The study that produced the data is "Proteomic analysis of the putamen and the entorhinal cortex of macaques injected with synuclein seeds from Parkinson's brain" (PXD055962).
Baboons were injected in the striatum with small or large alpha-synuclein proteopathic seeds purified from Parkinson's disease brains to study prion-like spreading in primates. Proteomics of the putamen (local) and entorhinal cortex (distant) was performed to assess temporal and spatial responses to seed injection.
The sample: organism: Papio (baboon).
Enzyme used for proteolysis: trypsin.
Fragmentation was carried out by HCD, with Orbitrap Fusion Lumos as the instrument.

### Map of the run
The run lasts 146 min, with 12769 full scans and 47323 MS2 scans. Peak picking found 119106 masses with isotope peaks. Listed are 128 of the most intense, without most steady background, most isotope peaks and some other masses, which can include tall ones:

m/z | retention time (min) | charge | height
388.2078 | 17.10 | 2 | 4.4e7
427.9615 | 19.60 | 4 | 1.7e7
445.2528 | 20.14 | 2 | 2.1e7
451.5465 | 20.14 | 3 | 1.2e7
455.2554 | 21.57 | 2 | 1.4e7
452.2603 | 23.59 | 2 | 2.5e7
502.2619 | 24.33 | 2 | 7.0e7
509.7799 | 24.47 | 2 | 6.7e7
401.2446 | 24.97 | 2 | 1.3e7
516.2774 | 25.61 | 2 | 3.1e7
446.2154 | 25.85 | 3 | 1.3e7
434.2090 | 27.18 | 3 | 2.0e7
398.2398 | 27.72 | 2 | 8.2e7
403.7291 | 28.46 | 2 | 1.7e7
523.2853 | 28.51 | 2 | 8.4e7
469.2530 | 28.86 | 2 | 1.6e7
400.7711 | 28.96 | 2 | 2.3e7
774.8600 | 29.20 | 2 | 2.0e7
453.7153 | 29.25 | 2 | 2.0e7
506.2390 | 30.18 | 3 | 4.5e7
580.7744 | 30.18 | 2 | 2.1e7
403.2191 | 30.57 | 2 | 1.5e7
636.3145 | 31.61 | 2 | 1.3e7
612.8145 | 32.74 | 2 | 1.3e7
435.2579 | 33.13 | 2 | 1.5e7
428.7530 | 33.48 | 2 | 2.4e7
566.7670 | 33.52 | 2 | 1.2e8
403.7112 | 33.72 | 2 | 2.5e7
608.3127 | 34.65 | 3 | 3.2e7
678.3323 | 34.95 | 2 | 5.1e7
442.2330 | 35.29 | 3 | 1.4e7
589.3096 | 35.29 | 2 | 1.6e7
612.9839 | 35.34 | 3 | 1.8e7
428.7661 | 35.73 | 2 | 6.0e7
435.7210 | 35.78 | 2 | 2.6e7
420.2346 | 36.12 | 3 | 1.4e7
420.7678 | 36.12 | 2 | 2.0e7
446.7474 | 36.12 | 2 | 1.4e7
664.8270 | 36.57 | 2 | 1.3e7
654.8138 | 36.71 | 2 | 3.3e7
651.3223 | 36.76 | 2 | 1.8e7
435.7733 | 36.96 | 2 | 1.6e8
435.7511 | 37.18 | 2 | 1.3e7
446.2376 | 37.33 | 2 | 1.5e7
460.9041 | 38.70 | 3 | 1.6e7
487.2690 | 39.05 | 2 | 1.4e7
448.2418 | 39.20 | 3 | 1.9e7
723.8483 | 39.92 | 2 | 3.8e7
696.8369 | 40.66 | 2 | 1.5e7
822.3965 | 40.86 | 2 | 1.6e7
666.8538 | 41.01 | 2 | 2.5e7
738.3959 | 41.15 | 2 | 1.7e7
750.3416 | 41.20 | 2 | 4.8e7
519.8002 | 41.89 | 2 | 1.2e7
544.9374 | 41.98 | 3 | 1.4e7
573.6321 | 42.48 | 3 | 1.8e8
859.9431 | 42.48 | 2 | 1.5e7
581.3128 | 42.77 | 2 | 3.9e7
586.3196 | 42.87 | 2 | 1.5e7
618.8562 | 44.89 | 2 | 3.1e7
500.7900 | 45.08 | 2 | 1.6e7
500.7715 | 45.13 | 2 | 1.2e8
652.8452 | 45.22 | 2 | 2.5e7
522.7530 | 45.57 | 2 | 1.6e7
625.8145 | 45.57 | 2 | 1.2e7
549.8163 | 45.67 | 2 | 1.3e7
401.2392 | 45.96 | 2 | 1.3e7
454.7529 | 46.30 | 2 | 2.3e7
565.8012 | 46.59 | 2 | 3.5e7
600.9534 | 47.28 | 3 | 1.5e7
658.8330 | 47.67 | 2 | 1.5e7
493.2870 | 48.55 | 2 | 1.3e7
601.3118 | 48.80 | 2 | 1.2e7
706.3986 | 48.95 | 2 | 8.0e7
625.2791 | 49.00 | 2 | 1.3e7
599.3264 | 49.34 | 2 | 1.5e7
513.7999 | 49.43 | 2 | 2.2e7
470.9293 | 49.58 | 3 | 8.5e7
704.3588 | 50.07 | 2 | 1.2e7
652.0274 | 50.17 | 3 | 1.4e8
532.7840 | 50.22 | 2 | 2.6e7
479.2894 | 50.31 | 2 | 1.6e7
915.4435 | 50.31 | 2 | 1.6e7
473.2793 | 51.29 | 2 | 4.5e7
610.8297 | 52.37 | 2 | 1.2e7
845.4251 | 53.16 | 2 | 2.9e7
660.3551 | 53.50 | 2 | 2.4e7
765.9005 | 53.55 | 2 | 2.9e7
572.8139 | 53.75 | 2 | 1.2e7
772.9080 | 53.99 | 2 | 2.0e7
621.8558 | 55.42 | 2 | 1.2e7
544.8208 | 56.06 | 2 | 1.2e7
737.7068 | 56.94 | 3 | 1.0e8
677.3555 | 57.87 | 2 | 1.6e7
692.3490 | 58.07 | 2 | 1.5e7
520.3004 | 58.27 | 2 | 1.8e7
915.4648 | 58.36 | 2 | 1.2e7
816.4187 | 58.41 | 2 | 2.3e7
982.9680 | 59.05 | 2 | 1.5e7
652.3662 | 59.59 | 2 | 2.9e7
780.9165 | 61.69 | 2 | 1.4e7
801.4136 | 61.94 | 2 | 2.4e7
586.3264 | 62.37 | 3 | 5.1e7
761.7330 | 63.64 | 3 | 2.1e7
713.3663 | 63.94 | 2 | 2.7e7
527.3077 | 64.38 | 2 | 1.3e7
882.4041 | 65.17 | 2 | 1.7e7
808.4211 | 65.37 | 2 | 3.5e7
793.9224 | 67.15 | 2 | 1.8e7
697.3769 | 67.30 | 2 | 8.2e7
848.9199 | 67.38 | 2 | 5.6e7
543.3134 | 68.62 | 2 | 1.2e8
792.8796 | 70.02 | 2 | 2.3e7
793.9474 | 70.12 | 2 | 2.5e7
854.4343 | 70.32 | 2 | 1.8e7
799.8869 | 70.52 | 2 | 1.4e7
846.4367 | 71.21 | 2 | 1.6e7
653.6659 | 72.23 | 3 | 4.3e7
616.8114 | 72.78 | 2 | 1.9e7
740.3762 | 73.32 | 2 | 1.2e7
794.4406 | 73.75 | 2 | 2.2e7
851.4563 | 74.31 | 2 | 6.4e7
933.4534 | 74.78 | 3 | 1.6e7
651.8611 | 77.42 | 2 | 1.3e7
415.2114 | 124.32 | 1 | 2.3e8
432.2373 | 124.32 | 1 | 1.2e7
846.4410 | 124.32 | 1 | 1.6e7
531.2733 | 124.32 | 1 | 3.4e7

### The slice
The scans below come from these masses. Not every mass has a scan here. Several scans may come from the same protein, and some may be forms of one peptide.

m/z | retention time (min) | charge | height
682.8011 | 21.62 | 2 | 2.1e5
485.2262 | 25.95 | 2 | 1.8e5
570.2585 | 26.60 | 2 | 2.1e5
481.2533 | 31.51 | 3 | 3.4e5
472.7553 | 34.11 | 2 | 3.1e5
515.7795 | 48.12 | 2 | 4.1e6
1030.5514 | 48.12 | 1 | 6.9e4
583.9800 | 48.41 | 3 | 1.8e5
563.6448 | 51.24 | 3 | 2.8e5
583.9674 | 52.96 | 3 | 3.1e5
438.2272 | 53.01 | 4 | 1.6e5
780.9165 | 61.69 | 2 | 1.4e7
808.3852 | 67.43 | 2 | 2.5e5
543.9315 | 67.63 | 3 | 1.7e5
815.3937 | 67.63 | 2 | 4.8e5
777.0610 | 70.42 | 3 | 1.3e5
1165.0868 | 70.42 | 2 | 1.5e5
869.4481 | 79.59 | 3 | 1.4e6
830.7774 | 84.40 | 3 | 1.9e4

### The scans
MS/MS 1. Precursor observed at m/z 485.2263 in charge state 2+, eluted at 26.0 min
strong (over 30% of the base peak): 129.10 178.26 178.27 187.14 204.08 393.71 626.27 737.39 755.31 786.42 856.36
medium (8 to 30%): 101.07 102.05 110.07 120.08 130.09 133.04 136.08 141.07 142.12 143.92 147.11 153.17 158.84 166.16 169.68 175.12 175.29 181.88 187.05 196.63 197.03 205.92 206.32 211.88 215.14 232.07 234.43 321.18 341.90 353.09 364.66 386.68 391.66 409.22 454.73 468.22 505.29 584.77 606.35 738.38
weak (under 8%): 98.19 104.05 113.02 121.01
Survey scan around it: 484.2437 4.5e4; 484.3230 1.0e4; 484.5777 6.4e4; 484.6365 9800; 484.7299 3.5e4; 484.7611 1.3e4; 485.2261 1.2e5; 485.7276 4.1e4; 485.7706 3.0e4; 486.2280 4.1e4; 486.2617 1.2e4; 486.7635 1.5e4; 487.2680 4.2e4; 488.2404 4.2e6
Proposed sequence: LTEGC[Carbamidomethyl]SFR - high, 99%
From: 40S ribosomal protein S27 (RPS27, A0A2I3NEH1, Papio anubis)
Ion assignments:
ion	m/z
y(1)	175.12
y(3)	409.22
y(5)	626.27
y(6)	755.31
y(7)	856.36
b(2)	215.14
a(2)	187.14
immonium E	102.05
immonium F	120.08
immonium C(cam)	133.04

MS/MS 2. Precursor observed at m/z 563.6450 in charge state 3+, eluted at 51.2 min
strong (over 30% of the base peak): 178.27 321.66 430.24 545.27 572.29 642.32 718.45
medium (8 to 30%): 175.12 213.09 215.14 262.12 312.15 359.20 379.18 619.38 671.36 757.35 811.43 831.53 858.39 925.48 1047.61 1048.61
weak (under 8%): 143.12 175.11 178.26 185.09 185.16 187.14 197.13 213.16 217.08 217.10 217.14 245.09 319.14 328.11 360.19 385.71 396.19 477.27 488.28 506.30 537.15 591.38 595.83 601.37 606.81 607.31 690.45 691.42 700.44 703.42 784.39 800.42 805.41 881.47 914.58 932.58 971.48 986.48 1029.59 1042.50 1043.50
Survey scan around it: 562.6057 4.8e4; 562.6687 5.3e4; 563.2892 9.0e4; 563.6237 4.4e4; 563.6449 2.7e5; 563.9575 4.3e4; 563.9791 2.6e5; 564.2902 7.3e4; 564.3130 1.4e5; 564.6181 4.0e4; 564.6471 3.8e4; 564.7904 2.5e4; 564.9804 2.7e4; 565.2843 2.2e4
Proposed sequence: KLYTLVLTDPDAPSR - high, 99%
From: Phosphatidylethanolamine-binding protein 1 (PEBP1, A0A2I3LVY0, Papio anubis)
Ion assignments:
ion	m/z
y(1)	175.12
y(3)	359.20
y(4)	430.24
y(5)	545.27
y(6)	642.32
y(6) 2+	321.66
y(7)	757.35
y(7) 2+	379.18
y(8)	858.39
y(9)	971.48
b(4)	506.30
b(5)	619.38
b(6)	718.45
b(7)	831.53
b(8)	932.58
b(9)	1047.61
b(4)-H2O	488.28
b(5)-H2O	601.37
b(6)-H2O	700.44
b(8)-H2O	914.58
b(9)-H2O	1029.59
a(5)	591.38
a(6)	690.45
int(PS)	185.09
int(LV-CO)	185.16
int(TL-CO)	187.14
int(TL-H2O)	197.13
int(DP)	213.09
int(LV)	213.16
int(TL)	215.14
int(TD)	217.08
int(DPD)	328.11
int(YTLV)	477.27
b(9) isotope	1048.61

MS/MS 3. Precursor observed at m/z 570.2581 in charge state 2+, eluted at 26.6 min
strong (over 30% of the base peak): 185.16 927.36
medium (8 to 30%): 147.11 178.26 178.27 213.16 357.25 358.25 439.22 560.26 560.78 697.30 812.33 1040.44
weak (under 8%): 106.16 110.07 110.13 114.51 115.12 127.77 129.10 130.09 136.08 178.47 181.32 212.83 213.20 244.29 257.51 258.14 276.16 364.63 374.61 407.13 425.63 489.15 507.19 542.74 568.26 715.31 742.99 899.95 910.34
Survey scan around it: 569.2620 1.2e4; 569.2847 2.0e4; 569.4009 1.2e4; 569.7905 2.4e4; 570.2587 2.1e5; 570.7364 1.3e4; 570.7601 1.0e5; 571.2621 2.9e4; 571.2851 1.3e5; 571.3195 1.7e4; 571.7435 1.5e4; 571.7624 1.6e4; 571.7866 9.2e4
Proposed sequence: VIDDEEYEK - fairly high, 95%
From: Sodium/calcium exchanger 1 (SLC8A1, A0A2I3N329, Papio anubis)
Ion assignments:
ion	m/z
y(1)	147.11
y(2)	276.16
y(3)	439.22
y(4)	568.26
y(5)	697.30
y(6)	812.33
y(7)	927.36
y(8)	1040.44
b(2)	213.16
y(1)-H2O	129.10
y(1)-NH3	130.09
y(2)-H2O	258.14
y(7)-NH3	910.34
a(2)	185.16
int(DDEE)	489.15
immonium Y	136.08

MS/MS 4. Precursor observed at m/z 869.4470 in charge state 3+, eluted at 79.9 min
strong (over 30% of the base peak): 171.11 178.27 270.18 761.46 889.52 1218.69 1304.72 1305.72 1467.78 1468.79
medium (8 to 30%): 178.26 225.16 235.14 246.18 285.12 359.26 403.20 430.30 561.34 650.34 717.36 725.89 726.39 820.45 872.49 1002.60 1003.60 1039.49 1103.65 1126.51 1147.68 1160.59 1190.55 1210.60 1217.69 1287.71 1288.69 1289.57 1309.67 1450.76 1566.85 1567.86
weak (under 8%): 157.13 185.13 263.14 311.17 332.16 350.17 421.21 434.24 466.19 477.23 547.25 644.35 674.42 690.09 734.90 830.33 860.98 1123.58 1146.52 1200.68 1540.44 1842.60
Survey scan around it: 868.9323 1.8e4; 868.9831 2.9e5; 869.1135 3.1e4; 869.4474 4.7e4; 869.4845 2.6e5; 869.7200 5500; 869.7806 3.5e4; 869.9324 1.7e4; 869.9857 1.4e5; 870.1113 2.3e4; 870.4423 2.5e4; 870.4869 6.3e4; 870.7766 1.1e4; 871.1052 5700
Proposed sequence: no confident match
Several fragments fit a peptide of similar m/z: AVVYSNTIQSIMAIVK, 2+, precursor 868.98. Ions: b(2) 171.11, y(2) 246.18, b(3) 270.18, y(3) 359.26, y(4) 430.30, y(5) 561.34, y(6) 674.42, y(7) 761.46, y(8) 889.52, y(9) 1002.60, y(10) 1103.65, y(11) 1217.69, y(12) 1304.72, y(13) 1467.78, y(14) 1566.85

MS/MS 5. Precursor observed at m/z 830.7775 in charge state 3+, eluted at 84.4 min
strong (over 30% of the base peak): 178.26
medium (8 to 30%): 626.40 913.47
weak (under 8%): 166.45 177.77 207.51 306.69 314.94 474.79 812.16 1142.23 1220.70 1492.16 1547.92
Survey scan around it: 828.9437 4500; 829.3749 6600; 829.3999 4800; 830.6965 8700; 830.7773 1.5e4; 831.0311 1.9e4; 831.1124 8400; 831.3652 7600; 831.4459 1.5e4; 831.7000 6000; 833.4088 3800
Proposed sequence: LRPGPGSLLDTIEDLGDDPALGLR - low, 60% or anything else - low, 40%
From: Receptor expression-enhancing protein (REEP2, A0A096MZY9, Papio anubis), if the peptide is right
Ion assignments:
ion	m/z
y(6)	626.40
y(9)	913.47
b(12)	1220.70

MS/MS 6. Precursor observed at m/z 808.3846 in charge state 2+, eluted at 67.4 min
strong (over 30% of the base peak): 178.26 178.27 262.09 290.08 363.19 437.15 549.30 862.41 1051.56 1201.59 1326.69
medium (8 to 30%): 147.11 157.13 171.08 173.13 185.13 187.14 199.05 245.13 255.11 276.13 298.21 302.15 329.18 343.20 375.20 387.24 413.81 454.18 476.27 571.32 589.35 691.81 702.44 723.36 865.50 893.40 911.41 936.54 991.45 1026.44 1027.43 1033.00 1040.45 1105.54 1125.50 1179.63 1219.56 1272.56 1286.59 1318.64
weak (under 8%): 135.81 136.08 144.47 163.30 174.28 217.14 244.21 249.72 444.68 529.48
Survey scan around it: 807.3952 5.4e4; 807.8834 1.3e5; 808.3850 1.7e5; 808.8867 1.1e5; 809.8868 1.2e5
Proposed sequence: C[Carbamidomethyl]EFQDAYILLSEK - high, 99%
From: 60 kDa heat shock protein, mitochondrial (A0A2I3MCE5, Papio anubis)
Ion assignments:
ion	m/z
y(1)	147.11
y(3)	363.19
y(4)	476.27
y(5)	589.35
y(6)	702.44
y(7)	865.50
y(8)	936.54
y(9)	1051.56
y(10)	1179.63
y(11)	1326.69
b(2)	290.08
b(3)	437.15
a(2)	262.09
immonium Y	136.08
Probably co-isolated: AILVDLEPGTMDSVR, 2+, precursor 808.42. Ions: b(2) 185.13, b(3) 298.21, y(8) 862.41, y(9) 991.45, y(11) 1219.56

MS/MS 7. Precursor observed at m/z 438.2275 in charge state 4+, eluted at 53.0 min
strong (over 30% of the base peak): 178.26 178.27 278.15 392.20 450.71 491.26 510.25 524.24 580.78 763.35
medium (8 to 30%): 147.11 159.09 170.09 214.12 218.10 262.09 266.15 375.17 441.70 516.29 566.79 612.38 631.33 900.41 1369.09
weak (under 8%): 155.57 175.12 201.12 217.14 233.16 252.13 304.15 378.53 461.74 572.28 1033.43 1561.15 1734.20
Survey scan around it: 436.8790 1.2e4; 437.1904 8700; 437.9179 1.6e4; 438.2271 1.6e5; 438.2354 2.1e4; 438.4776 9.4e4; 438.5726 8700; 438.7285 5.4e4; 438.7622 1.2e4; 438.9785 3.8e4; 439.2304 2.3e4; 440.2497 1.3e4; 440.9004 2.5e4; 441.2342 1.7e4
Proposed sequence: YREWQHFLVVNMK - high, 99%
From: Phosphatidylethanolamine-binding protein 1 (PEBP1, A0A2I3LVY0, Papio anubis)
Ion assignments:
ion	m/z
y(1)	147.11
y(2)	278.15
y(3)	392.20
y(4)	491.26
b(5)	763.35
b(6)	900.41
b(6) 2+	450.71
b(7) 2+	524.24
b(8) 2+	580.78
y(3)-NH3	375.17
b(6)-H2O 2+	441.70
b(8)-NH3 2+	572.28
int(VN)	214.12
immonium W	159.09

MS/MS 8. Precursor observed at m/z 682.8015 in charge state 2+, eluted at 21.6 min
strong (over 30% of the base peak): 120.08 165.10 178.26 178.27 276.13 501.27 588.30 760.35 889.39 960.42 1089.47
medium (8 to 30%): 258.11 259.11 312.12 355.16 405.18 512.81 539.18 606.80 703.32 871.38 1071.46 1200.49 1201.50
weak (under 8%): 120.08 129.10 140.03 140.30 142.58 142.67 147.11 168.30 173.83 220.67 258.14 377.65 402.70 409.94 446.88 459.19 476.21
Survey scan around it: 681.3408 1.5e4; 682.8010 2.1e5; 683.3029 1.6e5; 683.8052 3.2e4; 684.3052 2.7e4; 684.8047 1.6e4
Proposed sequence: FQEAEGDSPQEK - high, 99%
From: Transcription factor A, mitochondrial (A0A096P577, Papio anubis)
Ion assignments:
ion	m/z
y(1)	147.11
y(4)	501.27
y(5)	588.30
y(6)	703.32
y(7)	760.35
y(8)	889.39
y(9)	960.42
b(2)	276.13
b(3)	405.18
b(4)	476.21
y(1)-H2O	129.10
y(2)-H2O	258.14
y(8)-H2O	871.38
b(2)-NH3	259.11
b(4)-NH3	459.19
int(QE)	258.11
int(PQE)	355.16
immonium F	120.08

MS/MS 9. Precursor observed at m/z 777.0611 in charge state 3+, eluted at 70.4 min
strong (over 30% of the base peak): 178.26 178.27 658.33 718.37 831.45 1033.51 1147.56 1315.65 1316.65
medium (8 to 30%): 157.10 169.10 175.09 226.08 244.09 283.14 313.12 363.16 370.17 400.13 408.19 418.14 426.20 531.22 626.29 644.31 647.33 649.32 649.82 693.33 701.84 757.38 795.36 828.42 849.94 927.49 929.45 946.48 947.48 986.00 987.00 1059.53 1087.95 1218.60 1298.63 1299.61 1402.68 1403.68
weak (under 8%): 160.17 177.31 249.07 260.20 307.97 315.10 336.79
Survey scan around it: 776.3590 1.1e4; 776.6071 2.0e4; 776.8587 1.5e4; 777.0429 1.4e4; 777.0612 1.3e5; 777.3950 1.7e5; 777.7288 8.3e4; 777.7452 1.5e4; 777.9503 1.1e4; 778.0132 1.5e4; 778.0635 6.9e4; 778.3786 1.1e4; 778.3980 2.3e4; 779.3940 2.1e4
Proposed sequence: ENC[Propionamide]LILAVSPANSDLANSDALK - fairly high, 90%
From: Dynamin-1 (DNM1, A0A096P0L7, Papio anubis)
Ion assignments:
ion	m/z
y(2)	260.20
y(6)	647.33
y(7)	718.37
y(8)	831.45
y(9)	946.48
y(10)	1033.51
y(11)	1147.56
y(12)	1218.60
y(13)	1315.65
y(13) 2+	658.33
y(14)	1402.68
y(14) 2+	701.84
b(2)	244.09
b(3)	418.14
b(4)	531.22
b(5)	644.31
b(6)	757.38
b(7)	828.42
b(8)	927.49
y(9)-NH3	929.45
y(13)-NH3	1298.63
y(13)-H2O 2+	649.32
y(13)-NH3 2+	649.82
y(14)-NH3 2+	693.33
b(2)-H2O	226.08
b(3)-H2O	400.13
b(5)-H2O	626.29
int(PA)	169.10
int(PAN)	283.14
int(SPAN)	370.17
y(13) isotope	1316.65
y(14) isotope	1403.68

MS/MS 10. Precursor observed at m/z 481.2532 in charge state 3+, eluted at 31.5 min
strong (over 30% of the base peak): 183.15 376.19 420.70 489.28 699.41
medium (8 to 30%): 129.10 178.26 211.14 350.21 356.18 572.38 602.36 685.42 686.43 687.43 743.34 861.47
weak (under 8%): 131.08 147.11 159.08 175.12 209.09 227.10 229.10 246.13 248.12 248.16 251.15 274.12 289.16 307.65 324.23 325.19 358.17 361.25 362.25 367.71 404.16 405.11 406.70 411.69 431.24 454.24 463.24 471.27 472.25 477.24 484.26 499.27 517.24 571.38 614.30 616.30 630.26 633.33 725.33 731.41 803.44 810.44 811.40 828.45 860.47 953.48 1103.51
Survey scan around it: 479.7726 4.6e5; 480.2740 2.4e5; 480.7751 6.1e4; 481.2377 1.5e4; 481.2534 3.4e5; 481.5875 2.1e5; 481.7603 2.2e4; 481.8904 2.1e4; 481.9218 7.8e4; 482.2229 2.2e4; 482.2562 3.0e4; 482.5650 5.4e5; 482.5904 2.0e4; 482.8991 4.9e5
Proposed sequence: PLKC[Carbamidomethyl]DEPILSNR - high, 99%
From: Phosphatidylethanolamine-binding protein 1 (PEBP1, A0A2I3LVY0, Papio anubis)
Ion assignments:
ion	m/z
y(1)	175.12
y(2)	289.16
y(3)	376.19
y(4)	489.28
y(5)	602.36
y(6)	699.41
y(6) 2+	350.21
y(7)	828.45
y(9)	1103.51
y(10) 2+	616.30
b(2)	211.14
b(4)	499.27
b(5)	614.30
b(5) 2+	307.65
b(6)	743.34
b(7) 2+	420.70
b(8)	953.48
b(8) 2+	477.24
y(4)-H2O	471.27
y(7)-H2O	810.44
y(8)-H2O 2+	463.24
b(6)-H2O	725.33
b(7)-H2O 2+	411.69
a(2)	183.15
int(EP-H2O)	209.09
int(EP)	227.10
int(PIL)	324.23
int(KC[Carbamidomethyl]D)	404.16
int(C[Carbamidomethyl]DE)	405.11
int(LKC[Carbamidomethyl]D)	517.24

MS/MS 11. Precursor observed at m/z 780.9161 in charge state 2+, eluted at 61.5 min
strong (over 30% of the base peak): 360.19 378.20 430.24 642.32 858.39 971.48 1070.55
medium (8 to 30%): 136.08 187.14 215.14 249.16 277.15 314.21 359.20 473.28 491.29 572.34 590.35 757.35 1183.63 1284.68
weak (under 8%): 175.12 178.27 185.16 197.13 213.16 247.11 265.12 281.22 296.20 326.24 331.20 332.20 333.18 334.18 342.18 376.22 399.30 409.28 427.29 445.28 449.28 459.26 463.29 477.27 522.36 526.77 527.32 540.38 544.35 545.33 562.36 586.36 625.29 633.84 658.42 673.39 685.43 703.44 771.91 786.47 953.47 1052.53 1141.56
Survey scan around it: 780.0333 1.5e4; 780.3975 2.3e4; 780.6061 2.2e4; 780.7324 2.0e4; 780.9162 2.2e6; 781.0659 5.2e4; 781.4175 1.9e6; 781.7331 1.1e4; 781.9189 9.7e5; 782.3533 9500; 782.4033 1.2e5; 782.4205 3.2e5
Relative to scan 2, this peptide measures about 128.10 Da lighter. The peaks in common include that scan's y(1), y(3), y(4), y(6), y(7), y(8) and y(9). Shifted by that mass: scan 2's b(4) to 378.20 (b(3) here), b(5) to 491.29 (b(4) here), b(6) to 590.35 (b(5) here), b(7) to 703.44 (b(6) here).
Proposed sequence: LYTLVLTDPDAPSR - high, 99%
From: Phosphatidylethanolamine-binding protein 1 (PEBP1, A0A2I3LVY0, Papio anubis)
Ion assignments:
ion	m/z
y(1)	175.12
y(3)	359.20
y(4)	430.24
y(6)	642.32
y(7)	757.35
y(8)	858.39
y(9)	971.48
y(10)	1070.55
y(11)	1183.63
y(12)	1284.68
b(2)	277.15
b(3)	378.20
b(4)	491.29
b(5)	590.35
b(6)	703.44
y(3)-NH3	342.18
y(6)-NH3	625.29
y(9)-H2O	953.47
y(10)-H2O	1052.53
y(10)-H2O 2+	526.77
y(12)-H2O 2+	633.84
b(3)-H2O	360.19
b(4)-H2O	473.28
b(5)-H2O	572.34
b(6)-H2O	685.43
b(7)-H2O	786.47
a(2)	249.16
a(4)	463.29
a(5)	562.36
precursor-H2O 2+	771.91
int(LV-CO)	185.16
int(TL-CO)	187.14
int(TL-H2O)	197.13
int(LV)	213.16
int(TL)	215.14
int(YT-H2O)	247.11
int(YT)	265.12
int(TLV-H2O)	296.20
int(TLV)	314.21
int(LVL)	326.24
int(TLVL)	427.29
int(YTLV)	477.27
immonium Y	136.08

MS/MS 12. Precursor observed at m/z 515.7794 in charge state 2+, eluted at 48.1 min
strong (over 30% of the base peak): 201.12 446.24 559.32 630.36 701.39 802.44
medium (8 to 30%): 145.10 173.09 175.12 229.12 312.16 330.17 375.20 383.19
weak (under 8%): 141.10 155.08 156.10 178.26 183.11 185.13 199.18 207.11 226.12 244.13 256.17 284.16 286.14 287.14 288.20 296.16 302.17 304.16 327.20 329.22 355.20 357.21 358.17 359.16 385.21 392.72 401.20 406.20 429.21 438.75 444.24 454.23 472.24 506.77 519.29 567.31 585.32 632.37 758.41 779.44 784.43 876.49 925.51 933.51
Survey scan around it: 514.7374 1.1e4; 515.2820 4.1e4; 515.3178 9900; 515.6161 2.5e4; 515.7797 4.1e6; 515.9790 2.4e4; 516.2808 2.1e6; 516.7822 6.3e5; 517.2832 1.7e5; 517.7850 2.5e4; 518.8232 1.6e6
Proposed sequence: DITAALAAER - high, 99%
From: Dynamin-1 (DNM1, A0A096P0L7, Papio anubis)
Ion assignments:
ion	m/z
y(1)	175.12
y(2)	304.16
y(3)	375.20
y(4)	446.24
y(5)	559.32
y(6)	630.36
y(7)	701.39
y(8)	802.44
b(2)	229.12
b(3)	330.17
b(4)	401.20
b(5)	472.24
b(6)	585.32
y(2)-NH3	287.14
y(3)-NH3	358.17
y(4)-NH3	429.21
y(8)-H2O	784.43
y(8)-H2O 2+	392.72
b(3)-H2O	312.16
b(4)-H2O	383.19
b(5)-H2O	454.23
b(6)-H2O	567.31
a(2)	201.12
a(3)	302.17
a(5)	444.24
precursor-H2O 2+	506.77
int(TA-CO)	145.10
int(TA-H2O)	155.08
int(TA)	173.09
int(AL)	185.13
int(TAA-H2O)	226.12
int(TAA)	244.13
int(AAL)	256.17
int(AALA)	327.20
int(ITAA)	357.21
int(LAAE)	385.21

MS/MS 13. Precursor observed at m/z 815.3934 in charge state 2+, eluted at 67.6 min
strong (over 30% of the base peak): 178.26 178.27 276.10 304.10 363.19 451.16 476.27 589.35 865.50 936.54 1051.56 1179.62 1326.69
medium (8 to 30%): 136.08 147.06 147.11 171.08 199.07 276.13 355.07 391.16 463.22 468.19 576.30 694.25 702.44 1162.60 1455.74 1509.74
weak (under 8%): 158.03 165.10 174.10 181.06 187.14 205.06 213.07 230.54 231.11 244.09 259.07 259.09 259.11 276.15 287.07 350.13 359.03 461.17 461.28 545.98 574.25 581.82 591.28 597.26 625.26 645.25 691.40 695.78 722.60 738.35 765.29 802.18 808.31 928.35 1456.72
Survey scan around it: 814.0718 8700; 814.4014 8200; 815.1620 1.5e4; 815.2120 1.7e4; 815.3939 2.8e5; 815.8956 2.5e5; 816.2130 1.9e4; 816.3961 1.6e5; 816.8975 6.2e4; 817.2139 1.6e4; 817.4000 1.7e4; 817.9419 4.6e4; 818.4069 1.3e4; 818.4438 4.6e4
Relative to scan 6, the neutral mass is about 14.02 Da heavier. Recurring here: scan 6's y(4), y(5), y(6), y(7), y(8), y(9), y(10) and y(11). Moved by the same mass: that scan's b(2) to 304.10, b(3) to 451.16.
Proposed sequence: C[Propionamide]EFQDAYILLSEK - fairly high, 90%
From: 60 kDa heat shock protein, mitochondrial (A0A2I3MCE5, Papio anubis)
Ion assignments:
ion	m/z
y(1)	147.11
y(2)	276.15
y(3)	363.19
y(4)	476.27
y(5)	589.35
y(6)	702.44
y(7)	865.50
y(8)	936.54
y(9)	1051.56
y(10)	1179.62
y(11)	1326.69
y(12)	1455.74
b(2)	304.10
b(3)	451.16
b(5)	694.25
b(6)	765.29
b(7)	928.35
y(10)-NH3	1162.60
a(1)	147.06
a(2)	276.10
int(QD)	244.09
int(FQ)	276.13
int(DAY)	350.13
int(FQD)	391.16
int(AYIL)	461.28
int(DAYI)	463.22
immonium Y	136.08

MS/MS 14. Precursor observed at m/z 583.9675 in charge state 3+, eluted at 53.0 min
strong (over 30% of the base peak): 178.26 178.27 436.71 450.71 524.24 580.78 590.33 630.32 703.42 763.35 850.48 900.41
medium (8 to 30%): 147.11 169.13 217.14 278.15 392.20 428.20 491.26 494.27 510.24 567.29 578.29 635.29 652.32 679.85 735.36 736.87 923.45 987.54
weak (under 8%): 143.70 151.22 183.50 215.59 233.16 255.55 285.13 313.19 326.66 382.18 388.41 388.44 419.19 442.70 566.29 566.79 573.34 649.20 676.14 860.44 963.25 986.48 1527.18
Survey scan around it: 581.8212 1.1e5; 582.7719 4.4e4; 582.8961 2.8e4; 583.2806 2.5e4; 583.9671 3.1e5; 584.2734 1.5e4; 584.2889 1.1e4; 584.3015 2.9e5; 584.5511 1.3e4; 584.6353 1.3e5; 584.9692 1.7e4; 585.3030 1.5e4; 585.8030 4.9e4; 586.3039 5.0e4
The same neutral mass as scan 7, at another charge and at about the same time. Recurring here: that scan's b(6), b(6) 2+, b(7) 2+, b(8) 2+, y(1), y(2), y(3) and y(4).
Proposed sequence: YREWQHFLVVNMK - high, 99%
From: Phosphatidylethanolamine-binding protein 1 (PEBP1, A0A2I3LVY0, Papio anubis)
Ion assignments:
ion	m/z
y(1)	147.11
y(2)	278.15
y(3)	392.20
y(4)	491.26
y(5)	590.33
y(6)	703.42
y(7)	850.48
y(8)	987.54
y(8) 2+	494.27
b(4)	635.29
b(5)	763.35
b(5) 2+	382.18
b(6)	900.41
b(6) 2+	450.71
b(7) 2+	524.24
b(8) 2+	580.78
b(9) 2+	630.32
b(10) 2+	679.85
b(11) 2+	736.87
a(5)	735.36
precursor-NH3 3+	578.29
int(HF)	285.13
int(VVN)	313.19

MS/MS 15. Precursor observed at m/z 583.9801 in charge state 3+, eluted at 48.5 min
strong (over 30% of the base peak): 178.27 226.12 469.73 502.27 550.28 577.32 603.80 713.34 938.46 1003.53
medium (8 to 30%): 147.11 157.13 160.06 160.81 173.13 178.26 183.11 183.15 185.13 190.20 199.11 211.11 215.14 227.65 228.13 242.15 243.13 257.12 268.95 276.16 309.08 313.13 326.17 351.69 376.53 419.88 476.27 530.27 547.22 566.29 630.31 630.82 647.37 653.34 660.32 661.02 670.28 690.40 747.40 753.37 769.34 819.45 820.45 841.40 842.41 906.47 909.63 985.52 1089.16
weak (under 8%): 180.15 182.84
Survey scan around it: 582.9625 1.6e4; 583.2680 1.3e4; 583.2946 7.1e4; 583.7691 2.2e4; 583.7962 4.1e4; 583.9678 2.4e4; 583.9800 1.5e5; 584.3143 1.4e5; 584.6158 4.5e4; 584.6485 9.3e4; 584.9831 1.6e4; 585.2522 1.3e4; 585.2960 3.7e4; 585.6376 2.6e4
Proposed sequence: FKEQLTPSEITSLEK - high, 99%
From: Transcription factor A, mitochondrial (A0A096P577, Papio anubis)
Ion assignments:
ion	m/z
y(1)	147.11
y(2)	276.16
y(4)	476.27
y(5)	577.32
y(6)	690.40
y(7)	819.45
y(8)	906.47
y(9)	1003.53
y(9) 2+	502.27
b(6)	747.40
y(9)-H2O	985.52

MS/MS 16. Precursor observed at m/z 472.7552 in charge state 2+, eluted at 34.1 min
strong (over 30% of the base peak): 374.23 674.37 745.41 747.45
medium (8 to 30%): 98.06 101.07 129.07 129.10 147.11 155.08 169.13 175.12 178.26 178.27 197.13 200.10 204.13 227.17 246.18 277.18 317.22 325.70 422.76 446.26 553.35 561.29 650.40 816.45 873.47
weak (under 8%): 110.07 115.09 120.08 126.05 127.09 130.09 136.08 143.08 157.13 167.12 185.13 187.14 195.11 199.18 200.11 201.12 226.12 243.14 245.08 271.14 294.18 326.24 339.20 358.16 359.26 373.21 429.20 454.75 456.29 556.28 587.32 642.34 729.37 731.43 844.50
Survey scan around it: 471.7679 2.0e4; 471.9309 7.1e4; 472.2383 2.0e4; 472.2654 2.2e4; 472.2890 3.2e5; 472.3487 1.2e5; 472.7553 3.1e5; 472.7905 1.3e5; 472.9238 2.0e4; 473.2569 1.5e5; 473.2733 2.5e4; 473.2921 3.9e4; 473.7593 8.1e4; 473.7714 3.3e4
Proposed sequence: AGAALDELGK - high, 99%
From: Phosphatidylethanolamine-binding protein 1 (PEBP1, A0A2I3LVY0, Papio anubis)
Ion assignments:
ion	m/z
y(1)	147.11
y(2)	204.13
y(3)	317.22
y(4)	446.26
y(5)	561.29
y(6)	674.37
y(7)	745.41
y(7) 2+	373.21
y(8)	816.45
y(9)	873.47
b(2)	129.07
b(3)	200.10
b(4)	271.14
y(1)-H2O	129.10
y(1)-NH3	130.09
a(2)	101.07
a(4)	243.14
int(LDE)	358.16
int(ALDE)	429.20

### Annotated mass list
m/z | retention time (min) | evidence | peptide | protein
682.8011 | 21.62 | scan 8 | FQEAEGDSPQEK | Transcription factor A, mitochondrial (A0A096P577)
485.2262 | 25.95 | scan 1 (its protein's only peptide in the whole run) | LTEGC[Carbamidomethyl]SFR | RPS27 (rests on one peptide)
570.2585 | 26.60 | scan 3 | VIDDEEYEK | SLC8A1
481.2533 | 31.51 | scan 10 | PLKC[Carbamidomethyl]DEPILSNR | PEBP1
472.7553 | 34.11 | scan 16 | AGAALDELGK | PEBP1
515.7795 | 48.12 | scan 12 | DITAALAAER | DNM1
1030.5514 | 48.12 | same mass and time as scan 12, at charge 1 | DITAALAAER | DNM1
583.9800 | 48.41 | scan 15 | FKEQLTPSEITSLEK | Transcription factor A, mitochondrial (A0A096P577)
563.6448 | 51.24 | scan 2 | KLYTLVLTDPDAPSR | PEBP1
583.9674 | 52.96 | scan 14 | YREWQHFLVVNMK | PEBP1
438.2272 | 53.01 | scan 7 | YREWQHFLVVNMK | PEBP1
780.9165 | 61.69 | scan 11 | LYTLVLTDPDAPSR | PEBP1
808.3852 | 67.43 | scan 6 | C[Carbamidomethyl]EFQDAYILLSEK | 60 kDa heat shock protein, mitochondrial (A0A2I3MCE5)
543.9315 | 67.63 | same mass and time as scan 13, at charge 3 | C[Propionamide]EFQDAYILLSEK | 60 kDa heat shock protein, mitochondrial (A0A2I3MCE5)
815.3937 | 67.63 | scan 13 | C[Propionamide]EFQDAYILLSEK | 60 kDa heat shock protein, mitochondrial (A0A2I3MCE5)
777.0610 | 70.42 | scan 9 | ENC[Propionamide]LILAVSPANSDLANSDALK | DNM1
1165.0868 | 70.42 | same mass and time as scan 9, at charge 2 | ENC[Propionamide]LILAVSPANSDLANSDALK | DNM1
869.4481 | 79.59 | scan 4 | unknown | -
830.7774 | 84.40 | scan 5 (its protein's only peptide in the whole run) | LRPGPGSLLDTIEDLGDDPALGLR (uncertain) | REEP2, if the peptide is right (rests on one peptide)

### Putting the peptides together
- Scans 2, 7, 10, 11, 14 and 16: 5 peptides of Phosphatidylethanolamine-binding protein 1 (PEBP1, A0A2I3LVY0, Papio anubis). These scans cover residues 30-39, 62-76, 81-93 and 130-141 of its 187 residues.
- Scans 8 and 15: 2 peptides of Transcription factor A, mitochondrial (A0A096P577, Papio anubis). These scans cover residues 117-131 and 170-181 of its 246 residues.
- Scans 9 and 12: 2 peptides of Dynamin-1 (DNM1, A0A096P0L7, Papio anubis). These scans cover residues 167-188 and 247-256 of its 864 residues.